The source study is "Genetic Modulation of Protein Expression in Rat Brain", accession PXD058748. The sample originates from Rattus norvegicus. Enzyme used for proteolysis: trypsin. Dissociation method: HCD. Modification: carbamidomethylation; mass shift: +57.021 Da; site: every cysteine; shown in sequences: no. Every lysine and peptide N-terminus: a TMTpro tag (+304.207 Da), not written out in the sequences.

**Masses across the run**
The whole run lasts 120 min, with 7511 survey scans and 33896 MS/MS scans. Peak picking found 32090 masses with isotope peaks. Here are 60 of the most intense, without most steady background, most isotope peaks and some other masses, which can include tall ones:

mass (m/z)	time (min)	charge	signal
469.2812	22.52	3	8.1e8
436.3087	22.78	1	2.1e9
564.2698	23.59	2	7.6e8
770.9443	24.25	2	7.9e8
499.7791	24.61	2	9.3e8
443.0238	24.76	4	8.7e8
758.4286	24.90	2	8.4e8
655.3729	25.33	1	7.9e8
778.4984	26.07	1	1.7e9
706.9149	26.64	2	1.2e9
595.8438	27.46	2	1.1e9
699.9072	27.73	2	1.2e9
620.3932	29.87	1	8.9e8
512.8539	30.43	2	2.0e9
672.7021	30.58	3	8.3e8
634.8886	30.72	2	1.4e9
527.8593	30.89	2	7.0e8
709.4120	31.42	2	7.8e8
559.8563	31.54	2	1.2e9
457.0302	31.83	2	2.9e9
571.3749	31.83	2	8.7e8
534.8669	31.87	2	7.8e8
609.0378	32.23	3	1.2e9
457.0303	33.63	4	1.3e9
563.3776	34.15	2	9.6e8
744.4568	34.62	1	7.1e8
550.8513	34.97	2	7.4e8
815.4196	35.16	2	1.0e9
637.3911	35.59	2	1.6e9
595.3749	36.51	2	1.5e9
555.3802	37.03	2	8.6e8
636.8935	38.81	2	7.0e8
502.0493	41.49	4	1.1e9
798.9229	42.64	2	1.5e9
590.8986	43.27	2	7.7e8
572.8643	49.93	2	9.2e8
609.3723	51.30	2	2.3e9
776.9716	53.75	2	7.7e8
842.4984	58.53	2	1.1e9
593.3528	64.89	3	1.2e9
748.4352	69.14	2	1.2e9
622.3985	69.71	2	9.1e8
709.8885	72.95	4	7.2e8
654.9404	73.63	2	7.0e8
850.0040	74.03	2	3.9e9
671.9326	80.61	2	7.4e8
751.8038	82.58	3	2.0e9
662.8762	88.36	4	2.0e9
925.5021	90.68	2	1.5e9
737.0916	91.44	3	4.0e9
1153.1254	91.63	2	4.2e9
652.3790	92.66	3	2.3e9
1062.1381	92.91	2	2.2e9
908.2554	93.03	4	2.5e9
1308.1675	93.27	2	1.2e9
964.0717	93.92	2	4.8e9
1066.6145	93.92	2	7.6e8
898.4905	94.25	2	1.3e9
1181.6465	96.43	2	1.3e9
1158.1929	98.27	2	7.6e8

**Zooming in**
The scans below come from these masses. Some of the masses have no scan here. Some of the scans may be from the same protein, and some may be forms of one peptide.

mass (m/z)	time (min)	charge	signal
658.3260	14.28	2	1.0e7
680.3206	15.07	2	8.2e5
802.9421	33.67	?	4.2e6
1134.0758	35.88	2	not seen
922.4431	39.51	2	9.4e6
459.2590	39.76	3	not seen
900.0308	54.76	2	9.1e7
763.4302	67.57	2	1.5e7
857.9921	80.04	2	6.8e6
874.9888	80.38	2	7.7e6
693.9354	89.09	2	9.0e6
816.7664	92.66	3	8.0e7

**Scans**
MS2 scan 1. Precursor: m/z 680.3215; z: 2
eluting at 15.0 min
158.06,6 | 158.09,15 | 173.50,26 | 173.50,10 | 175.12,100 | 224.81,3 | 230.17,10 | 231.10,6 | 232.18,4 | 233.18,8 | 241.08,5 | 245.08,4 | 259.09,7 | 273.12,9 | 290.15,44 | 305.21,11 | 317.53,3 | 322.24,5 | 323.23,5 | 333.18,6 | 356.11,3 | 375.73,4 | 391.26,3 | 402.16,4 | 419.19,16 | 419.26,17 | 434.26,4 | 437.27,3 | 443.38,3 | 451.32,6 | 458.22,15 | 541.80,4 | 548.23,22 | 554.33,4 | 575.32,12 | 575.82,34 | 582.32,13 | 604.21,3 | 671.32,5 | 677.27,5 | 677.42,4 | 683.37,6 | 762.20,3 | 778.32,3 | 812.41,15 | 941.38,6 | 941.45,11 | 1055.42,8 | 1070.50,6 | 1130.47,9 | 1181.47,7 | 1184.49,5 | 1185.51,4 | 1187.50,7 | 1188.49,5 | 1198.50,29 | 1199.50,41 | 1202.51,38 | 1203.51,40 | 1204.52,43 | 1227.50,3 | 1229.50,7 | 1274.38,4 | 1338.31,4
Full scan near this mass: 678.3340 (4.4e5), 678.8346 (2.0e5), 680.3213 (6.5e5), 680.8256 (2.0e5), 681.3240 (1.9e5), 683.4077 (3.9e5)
Assignment: NYTEEEDR (prob. 99%)
Source protein: SWI/SNF related, matrix associated, actin dependent regulator of chromatin, subfamily a, member 5 (Smarca5, A0A8I5ZQQ5)
Peak assignments:
158.09	y1-NH3
175.12	y1
273.12	y2-NH3
290.15	y2
305.21	tag ion
391.26	a1
402.16	y3-NH3
419.19	y3
419.26	b1
548.23	y4
554.33	a2
582.32	b2
671.32	p-H2O^2+
677.27	y5
683.37	b3
778.32	y6
812.41	b4
941.38	y7
941.45	b5
1070.50	b6
1185.51	b7

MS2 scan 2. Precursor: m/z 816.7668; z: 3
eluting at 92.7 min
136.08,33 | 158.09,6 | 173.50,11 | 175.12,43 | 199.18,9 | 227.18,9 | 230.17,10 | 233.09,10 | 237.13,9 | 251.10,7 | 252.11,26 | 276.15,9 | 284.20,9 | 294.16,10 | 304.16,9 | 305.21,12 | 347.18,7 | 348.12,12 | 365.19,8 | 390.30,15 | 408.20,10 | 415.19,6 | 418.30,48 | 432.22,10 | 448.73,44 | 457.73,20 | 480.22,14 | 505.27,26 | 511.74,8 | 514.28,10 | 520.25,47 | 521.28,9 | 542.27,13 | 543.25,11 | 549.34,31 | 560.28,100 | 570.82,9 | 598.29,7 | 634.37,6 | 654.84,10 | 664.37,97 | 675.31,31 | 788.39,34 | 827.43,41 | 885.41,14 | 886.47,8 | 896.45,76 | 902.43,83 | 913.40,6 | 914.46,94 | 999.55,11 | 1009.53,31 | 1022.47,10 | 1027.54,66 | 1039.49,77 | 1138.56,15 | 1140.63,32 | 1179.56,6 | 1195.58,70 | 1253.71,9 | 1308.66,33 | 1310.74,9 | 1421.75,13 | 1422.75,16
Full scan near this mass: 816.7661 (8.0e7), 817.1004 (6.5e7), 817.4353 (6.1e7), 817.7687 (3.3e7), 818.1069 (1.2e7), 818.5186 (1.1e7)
Assignment: IMDYSLLLGVHNIDQQER (prob. 99%)
Source protein: Phosphatidylinositol 4-phosphate 5-kinase type-1 gamma (Pip5k1c, Q5I6B8)
Peak assignments:
136.08	imm Y
158.09	y1-NH3
175.12	y1
199.18	LL-CO internal
227.18	LL internal
233.09	YS-H2O internal
237.13	VH internal
251.10	YS internal
252.11	HN internal
284.20	LLG internal
294.16	GVH internal
304.16	y2
305.21	tag ion
365.19	HNI internal
390.30	a1
408.20	GVHN internal
415.19	y3-NH3
418.30	b1
432.22	y3
480.22	HNID internal
511.74	y8-NH3^2+
520.25	y8^2+
542.27	y4-H2O
543.25	y4-NH3
549.34	b2
560.28	y4
598.29	y10^2+
654.84	y11^2+
664.37	b3
675.31	y5
788.39	y6
827.43	b4
885.41	y7-NH3
886.47	a5
896.45	b5-H2O
902.43	y7
914.46	b5
999.55	a6
1009.53	b6-H2O
1022.47	y8-NH3
1027.54	b6
1039.49	y8
1138.56	y9
1140.63	b7
1195.58	y10
1253.71	b8
1308.66	y11
1310.74	b9
1421.75	y12
1422.75	y12 13C

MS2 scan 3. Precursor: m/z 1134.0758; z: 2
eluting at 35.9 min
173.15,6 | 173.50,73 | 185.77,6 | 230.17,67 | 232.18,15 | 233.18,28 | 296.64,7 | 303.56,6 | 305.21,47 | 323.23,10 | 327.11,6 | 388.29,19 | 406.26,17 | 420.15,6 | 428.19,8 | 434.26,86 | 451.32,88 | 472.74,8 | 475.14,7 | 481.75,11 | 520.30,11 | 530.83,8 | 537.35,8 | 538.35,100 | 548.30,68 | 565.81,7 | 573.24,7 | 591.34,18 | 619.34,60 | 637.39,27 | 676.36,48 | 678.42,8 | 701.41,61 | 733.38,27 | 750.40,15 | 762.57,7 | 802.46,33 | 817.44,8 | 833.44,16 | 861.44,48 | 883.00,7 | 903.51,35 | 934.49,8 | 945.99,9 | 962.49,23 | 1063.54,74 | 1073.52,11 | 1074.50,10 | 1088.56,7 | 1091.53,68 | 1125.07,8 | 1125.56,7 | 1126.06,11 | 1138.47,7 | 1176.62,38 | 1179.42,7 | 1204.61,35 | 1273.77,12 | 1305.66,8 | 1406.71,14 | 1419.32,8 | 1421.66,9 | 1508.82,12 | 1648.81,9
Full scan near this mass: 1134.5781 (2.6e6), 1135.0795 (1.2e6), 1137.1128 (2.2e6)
Assignment: ENAGGQTEICTTYSK (prob. 99%)
Source protein: Phagosome assembly factor 1 (Phaf1, O08654)
Peak assignments:
305.21	tag ion
406.26	a1
434.26	b1
451.32	y1
520.30	a2
538.35	y2
548.30	b2
591.34	a3
619.34	b3
676.36	b4
701.41	y3
733.38	b5
802.46	y4
833.44	a6
861.44	b6
903.51	y5
934.49	a7
962.49	b7
1063.54	y6
1073.52	b8-H2O
1074.50	b8-NH3
1091.53	b8
1125.07	p-H2O^2+
1125.56	p-NH3^2+
1126.06	p-NH3^2+ 13C
1176.62	y7
1204.61	b9
1305.66	y8
1406.71	y9
1648.81	y12

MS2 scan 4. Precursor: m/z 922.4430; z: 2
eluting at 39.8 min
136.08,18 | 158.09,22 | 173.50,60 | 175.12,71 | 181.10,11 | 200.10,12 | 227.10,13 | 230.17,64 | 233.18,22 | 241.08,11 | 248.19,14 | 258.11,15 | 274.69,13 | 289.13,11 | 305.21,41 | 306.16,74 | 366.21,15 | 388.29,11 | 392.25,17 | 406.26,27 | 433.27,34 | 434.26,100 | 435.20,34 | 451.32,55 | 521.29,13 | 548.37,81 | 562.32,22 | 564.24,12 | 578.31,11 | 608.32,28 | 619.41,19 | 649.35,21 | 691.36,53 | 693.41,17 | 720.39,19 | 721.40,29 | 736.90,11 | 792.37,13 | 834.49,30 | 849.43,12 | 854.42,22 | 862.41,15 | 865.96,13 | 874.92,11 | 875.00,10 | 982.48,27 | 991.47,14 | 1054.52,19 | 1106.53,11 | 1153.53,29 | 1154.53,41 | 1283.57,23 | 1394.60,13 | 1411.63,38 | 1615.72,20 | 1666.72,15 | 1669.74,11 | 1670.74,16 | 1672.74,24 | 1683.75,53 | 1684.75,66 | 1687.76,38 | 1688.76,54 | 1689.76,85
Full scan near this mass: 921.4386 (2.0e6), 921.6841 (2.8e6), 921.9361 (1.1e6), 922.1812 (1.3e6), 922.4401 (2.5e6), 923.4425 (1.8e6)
Assignment: EQEYQAQVEEMR (prob. 99%)
Source protein: Citron rho-interacting kinase (Cit, E9PSL7)
Peak assignments:
136.08	imm Y
158.09	y1-NH3
175.12	y1
289.13	y2-NH3
305.21	tag ion
306.16	y2
406.26	a1
434.26	b1
435.20	y3
562.32	b2
564.24	y4
691.36	b3
854.42	b4
862.41	y7
982.48	b5
1153.53	y9
1154.53	y9 13C

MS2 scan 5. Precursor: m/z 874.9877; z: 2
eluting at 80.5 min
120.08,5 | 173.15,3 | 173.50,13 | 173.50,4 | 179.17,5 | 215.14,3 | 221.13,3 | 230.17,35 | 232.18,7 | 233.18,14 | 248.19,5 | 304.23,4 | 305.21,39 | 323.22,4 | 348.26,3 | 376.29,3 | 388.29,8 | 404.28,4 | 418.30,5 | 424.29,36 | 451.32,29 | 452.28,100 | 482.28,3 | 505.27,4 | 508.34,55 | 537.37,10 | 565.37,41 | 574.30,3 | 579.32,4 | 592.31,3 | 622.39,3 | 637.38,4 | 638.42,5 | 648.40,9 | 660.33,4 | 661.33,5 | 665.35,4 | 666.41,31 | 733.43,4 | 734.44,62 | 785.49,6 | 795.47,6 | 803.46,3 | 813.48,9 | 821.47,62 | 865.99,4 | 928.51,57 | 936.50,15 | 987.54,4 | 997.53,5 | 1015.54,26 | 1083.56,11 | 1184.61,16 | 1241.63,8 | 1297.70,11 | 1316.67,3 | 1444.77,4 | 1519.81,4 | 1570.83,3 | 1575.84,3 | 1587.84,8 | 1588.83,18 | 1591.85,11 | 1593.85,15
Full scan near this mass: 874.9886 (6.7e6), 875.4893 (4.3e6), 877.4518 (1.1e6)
Assignment: FLTFDSPEGK (prob. 99%)
Source protein: Threonine--tRNA ligase, mitochondrial (Tars2, Q68FW7)
Peak assignments:
120.08	imm F
215.14	LT internal
305.21	tag ion
424.29	a1
451.32	y1
452.28	b1
508.34	y2
537.37	a2
565.37	b2
637.38	y3
638.42	a3
648.40	b3-H2O
666.41	b3
734.44	y4
785.49	a4
795.47	b4-H2O
803.46	y5-H2O
813.48	b4
821.47	y5
865.99	p-H2O^2+
928.51	b5
936.50	y6
987.54	a6
997.53	b6-H2O
1015.54	b6
1083.56	y7
1184.61	y8
1241.63	b8
1297.70	y9

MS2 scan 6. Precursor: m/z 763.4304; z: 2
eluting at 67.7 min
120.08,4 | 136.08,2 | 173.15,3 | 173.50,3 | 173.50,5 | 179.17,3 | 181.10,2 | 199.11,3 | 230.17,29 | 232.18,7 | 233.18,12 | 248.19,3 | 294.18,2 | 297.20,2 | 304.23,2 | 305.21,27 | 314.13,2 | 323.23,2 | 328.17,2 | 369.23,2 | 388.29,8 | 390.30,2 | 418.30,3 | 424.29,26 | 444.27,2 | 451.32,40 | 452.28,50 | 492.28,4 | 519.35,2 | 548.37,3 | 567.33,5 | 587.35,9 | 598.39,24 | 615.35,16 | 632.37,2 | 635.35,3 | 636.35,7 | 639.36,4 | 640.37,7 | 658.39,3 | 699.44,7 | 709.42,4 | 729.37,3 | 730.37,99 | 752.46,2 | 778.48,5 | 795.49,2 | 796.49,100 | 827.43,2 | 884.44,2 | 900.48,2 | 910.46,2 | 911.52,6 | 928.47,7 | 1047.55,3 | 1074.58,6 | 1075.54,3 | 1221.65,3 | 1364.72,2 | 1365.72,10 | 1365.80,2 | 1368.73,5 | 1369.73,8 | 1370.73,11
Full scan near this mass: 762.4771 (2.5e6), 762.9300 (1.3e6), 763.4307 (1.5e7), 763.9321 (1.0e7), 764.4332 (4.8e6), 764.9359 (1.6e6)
Assignment: FYDPTFK (prob. 99%)
Source protein: Glutamate carboxypeptidase 2 (Folh1, P70627)
Peak assignments:
120.08	imm F
136.08	imm Y
181.10	PT-H2O internal
199.11	PT internal
305.21	tag ion
314.13	DPT internal
424.29	a1
451.32	y1
452.28	b1
587.35	a2
598.39	y2
615.35	b2
699.44	y3
730.37	b3
778.48	y4-H2O
796.49	y4
827.43	b4
900.48	a5
910.46	b5-H2O
911.52	y5
928.47	b5
1047.55	a6
1074.58	y6
1075.54	b6

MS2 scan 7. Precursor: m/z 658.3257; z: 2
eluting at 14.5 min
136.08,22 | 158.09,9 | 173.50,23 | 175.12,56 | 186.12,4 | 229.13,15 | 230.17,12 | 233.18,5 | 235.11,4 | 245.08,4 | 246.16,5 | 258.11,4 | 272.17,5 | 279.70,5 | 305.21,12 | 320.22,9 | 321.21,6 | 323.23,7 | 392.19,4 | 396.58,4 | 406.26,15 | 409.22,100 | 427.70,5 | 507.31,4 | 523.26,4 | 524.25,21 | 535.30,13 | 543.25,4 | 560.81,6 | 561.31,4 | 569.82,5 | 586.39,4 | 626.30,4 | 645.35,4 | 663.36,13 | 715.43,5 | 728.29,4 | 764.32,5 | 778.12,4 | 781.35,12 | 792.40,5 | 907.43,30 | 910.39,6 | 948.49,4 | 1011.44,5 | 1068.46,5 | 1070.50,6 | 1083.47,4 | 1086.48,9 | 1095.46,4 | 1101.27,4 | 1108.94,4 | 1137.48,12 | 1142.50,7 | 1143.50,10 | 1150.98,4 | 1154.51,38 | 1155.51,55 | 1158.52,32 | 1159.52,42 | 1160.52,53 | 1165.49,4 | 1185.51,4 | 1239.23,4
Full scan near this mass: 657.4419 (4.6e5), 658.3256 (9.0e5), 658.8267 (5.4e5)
Assignment: TEQEDYAR (prob. 99%)
Source protein: Threonine--tRNA ligase, mitochondrial (Tars2, Q68FW7)
Peak assignments:
136.08	imm Y
158.09	y1-NH3
175.12	y1
229.13	y2-NH3
235.11	YA internal
245.08	ED internal
246.16	y2
258.11	EQ internal
305.21	tag ion
392.19	y3-NH3
406.26	b1
409.22	y3
507.31	a2
524.25	y4
535.30	b2
645.35	b3-H2O
663.36	b3
764.32	y6-NH3
781.35	y6
792.40	b4
907.43	b5
910.39	y7
1070.50	b6

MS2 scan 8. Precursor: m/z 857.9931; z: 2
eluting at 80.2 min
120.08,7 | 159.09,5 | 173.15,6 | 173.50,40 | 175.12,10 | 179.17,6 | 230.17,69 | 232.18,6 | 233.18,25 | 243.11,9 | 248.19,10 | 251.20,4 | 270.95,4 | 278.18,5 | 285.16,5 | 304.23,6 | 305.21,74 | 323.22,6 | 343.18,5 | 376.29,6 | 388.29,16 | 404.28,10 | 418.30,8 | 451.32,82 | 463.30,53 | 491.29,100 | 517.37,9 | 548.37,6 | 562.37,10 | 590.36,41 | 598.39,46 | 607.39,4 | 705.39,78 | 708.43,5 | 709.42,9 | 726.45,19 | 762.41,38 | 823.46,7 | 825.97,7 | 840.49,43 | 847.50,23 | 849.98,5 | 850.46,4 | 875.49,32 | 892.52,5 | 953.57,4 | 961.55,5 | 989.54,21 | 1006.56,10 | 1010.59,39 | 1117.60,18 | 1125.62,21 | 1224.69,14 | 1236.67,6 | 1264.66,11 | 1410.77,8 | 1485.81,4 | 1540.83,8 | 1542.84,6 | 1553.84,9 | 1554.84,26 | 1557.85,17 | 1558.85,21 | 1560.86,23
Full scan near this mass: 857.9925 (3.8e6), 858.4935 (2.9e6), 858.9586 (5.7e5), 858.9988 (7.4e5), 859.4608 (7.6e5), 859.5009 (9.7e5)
Assignment: WVDGINQFK (prob. 99%)
Source protein: Biphenyl hydrolase like (Bphl, F7FBS0)
Peak assignments:
120.08	imm F
159.09	imm W
243.11	NQ internal
285.16	GIN internal
305.21	tag ion
451.32	y1
463.30	a1
491.29	b1
562.37	a2
590.36	b2
598.39	y2
705.39	b3
708.43	y3-H2O
709.42	y3-NH3
726.45	y3
762.41	b4
823.46	y4-NH3
840.49	y4
847.50	a5
875.49	b5
953.57	y5
961.55	a6
989.54	b6
1010.59	y6
1117.60	b7
1125.62	y7
1224.69	y8
1236.67	a8
1264.66	b8

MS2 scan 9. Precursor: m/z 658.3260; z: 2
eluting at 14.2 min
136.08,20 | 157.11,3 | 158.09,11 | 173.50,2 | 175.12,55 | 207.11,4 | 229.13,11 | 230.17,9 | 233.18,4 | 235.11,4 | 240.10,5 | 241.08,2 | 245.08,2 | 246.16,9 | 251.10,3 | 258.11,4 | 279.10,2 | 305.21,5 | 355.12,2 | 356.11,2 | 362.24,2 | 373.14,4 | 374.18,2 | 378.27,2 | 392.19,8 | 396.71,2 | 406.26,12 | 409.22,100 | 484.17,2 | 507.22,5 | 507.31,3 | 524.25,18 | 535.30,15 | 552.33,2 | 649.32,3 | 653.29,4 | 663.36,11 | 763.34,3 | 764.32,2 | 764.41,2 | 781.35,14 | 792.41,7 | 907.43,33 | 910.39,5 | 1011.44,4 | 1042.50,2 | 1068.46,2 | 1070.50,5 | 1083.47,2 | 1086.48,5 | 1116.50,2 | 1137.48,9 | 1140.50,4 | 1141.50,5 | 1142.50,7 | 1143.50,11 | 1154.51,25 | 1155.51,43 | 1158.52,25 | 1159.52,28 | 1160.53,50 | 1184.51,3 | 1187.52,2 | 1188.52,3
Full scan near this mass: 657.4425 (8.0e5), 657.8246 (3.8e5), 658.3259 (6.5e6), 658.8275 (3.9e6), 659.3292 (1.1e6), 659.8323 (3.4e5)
The same precursor as scan 7 and at about the same time. Recurring here: that scan's b5, b6, y1, y2, y3, y4, y6 and y7.
Assignment: TEQEDYAR (prob. 99%)
Source protein: Threonine--tRNA ligase, mitochondrial (Tars2, Q68FW7)
Peak assignments:
136.08	imm Y
157.11	y1-H2O
158.09	y1-NH3
175.12	y1
207.11	YA-CO internal
229.13	y2-NH3
235.11	YA internal
240.10	EQ-H2O internal
245.08	ED internal
246.16	y2
251.10	DY-CO internal
258.11	EQ internal
279.10	DY internal
305.21	tag ion
355.12	QED-H2O internal
373.14	QED internal
378.27	a1
392.19	y3-NH3
406.26	b1
409.22	y3
507.22	y4-NH3
507.31	a2
524.25	y4
535.30	b2
649.32	p-H2O^2+
653.29	y5
663.36	b3
763.34	y6-H2O
764.32	y6-NH3
764.41	a4
781.35	y6
792.41	b4
907.43	b5
910.39	y7
1042.50	a6
1070.50	b6

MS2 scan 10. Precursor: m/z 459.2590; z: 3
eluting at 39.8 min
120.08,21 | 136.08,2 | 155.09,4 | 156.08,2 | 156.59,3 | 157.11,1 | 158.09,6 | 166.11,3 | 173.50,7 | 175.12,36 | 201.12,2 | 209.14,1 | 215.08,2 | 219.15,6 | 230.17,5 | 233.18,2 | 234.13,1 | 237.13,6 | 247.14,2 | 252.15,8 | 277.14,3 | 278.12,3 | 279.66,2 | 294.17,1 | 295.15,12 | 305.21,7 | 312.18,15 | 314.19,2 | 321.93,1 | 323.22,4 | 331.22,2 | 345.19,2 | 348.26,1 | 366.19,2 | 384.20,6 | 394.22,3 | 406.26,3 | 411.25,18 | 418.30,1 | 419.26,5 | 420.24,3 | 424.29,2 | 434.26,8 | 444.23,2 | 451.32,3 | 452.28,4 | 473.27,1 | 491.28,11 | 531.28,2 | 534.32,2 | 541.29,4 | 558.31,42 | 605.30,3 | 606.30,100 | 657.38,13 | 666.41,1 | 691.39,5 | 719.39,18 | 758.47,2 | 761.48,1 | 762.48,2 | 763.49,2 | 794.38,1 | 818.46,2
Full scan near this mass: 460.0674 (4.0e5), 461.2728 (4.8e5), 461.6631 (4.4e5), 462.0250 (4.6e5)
Assignment: EGDIVFVHR (prob. 99%)
Source protein: RING-type E3 ubiquitin transferase (Sh3rf3, M0R6D9)
Peak assignments:
120.08	imm F
156.59	y2^2+
157.11	y1-H2O
158.09	y1-NH3
175.12	y1
209.14	VH-CO internal
219.15	VF-CO internal
237.13	VH internal
247.14	VF internal
279.66	y4^2+
294.17	y2-H2O
295.15	y2-NH3
305.21	tag ion
312.18	y2
384.20	FVH internal
394.22	y3-NH3
406.26	a1
411.25	y3
434.26	b1
473.27	b2-H2O
491.28	b2
541.29	y4-NH3
558.31	y4
606.30	b3
657.38	y5
691.39	a4
719.39	b4
818.46	b5

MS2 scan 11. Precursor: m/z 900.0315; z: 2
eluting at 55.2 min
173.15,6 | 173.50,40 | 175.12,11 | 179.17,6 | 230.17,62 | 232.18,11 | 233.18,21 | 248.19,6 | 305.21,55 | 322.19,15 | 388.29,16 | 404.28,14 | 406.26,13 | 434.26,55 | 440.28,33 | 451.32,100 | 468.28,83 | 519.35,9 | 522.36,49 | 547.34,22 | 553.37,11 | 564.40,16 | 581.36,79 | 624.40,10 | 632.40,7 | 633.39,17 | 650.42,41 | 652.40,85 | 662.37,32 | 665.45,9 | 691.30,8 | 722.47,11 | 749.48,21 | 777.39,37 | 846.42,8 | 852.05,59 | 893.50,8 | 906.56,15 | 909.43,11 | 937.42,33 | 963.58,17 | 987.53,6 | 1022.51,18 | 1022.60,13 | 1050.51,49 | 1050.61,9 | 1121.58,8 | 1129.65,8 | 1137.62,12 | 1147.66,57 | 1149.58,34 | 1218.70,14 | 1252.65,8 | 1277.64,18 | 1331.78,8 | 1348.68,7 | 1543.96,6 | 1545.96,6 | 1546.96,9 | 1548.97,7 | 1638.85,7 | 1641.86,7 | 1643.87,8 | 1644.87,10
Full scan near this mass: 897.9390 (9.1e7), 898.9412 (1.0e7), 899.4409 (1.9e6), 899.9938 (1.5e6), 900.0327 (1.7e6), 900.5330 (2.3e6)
Assignment: YLAPSGPSGTLK (prob. 99%)
Source protein: Fascin (Fscn1, P85845)
Peak assignments:
305.21	tag ion
440.28	a1
451.32	y1
468.28	b1
553.37	a2
564.40	y2
581.36	b2
624.40	a3
652.40	b3
665.45	y3
722.47	y4
893.50	b6
906.56	y6
963.58	y7
1050.61	y8
1129.65	y9-H2O
1147.66	y9
1218.70	y10
1331.78	y11
Likely interfering peptide: EIDDCLVQAK, 2+, precursor 900.00. Ions: y2 522.36, b2 547.34, y3 650.42, b3 662.37, y4 749.48, b4 777.39, b5 937.42, y6 1022.60, b6 1050.51, y7 1137.62, b7 1149.58, y8 1252.65, b8 1277.64, b9 1348.68

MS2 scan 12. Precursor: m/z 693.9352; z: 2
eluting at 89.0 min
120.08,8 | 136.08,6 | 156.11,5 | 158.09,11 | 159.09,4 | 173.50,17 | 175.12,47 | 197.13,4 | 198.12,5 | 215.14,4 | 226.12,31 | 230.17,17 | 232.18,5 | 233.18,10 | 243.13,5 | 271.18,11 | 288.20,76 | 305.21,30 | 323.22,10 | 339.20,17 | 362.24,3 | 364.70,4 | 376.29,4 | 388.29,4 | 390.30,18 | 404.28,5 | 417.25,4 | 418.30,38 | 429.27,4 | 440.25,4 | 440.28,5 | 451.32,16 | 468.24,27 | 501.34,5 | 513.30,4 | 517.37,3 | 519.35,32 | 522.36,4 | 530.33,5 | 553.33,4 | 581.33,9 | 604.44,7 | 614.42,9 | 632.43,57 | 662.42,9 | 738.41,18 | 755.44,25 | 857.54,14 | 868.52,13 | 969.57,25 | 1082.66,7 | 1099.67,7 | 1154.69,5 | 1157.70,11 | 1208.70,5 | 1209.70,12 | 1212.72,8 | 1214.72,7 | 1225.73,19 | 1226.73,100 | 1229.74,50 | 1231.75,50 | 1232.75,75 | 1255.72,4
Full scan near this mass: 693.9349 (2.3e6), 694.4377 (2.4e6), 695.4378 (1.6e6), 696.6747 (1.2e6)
Assignment: LTLPQLEIR (prob. 99%)
Source protein: Angiotensinogen (Agt, P01015)
Peak assignments:
158.09	y1-NH3
175.12	y1
197.13	TL-H2O internal
198.12	PQ-CO internal
215.14	TL internal
226.12	PQ internal
243.13	LE internal
271.18	y2-NH3
288.20	y2
305.21	tag ion
339.20	LPQ internal
390.30	a1
417.25	y3
418.30	b1
440.25	TLPQ internal
468.24	PQLE internal
501.34	b2-H2O
513.30	y4-NH3
519.35	b2
530.33	y4
581.33	PQLEI internal
604.44	a3
614.42	b3-H2O
632.43	b3
738.41	y6-NH3
755.44	y6
857.54	b5
868.52	y7
969.57	y8
1099.67	b7

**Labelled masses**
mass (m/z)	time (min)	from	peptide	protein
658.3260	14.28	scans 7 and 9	TEQEDYAR	Tars2
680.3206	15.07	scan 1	NYTEEEDR	Smarca5
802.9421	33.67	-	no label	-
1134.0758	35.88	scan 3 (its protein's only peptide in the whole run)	ENAGGQTEICTTYSK	Phaf1 (rests on one peptide)
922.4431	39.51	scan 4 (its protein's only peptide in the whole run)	EQEYQAQVEEMR	Cit (rests on one peptide)
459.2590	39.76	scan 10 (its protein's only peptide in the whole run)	EGDIVFVHR	Sh3rf3 (rests on one peptide)
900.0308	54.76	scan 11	YLAPSGPSGTLK	Fscn1
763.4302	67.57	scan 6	FYDPTFK	Folh1
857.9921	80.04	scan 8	WVDGINQFK	Bphl
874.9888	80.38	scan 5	FLTFDSPEGK	Tars2
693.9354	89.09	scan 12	LTLPQLEIR	Agt
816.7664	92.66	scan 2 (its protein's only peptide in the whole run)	IMDYSLLLGVHNIDQQER	Pip5k1c (rests on one peptide)

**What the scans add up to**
- Scans 5, 7 and 9: 2 peptides of Threonine--tRNA ligase, mitochondrial (Tars2, Q68FW7). These scans cover residues 124-133 and 628-635 of its 723 residues.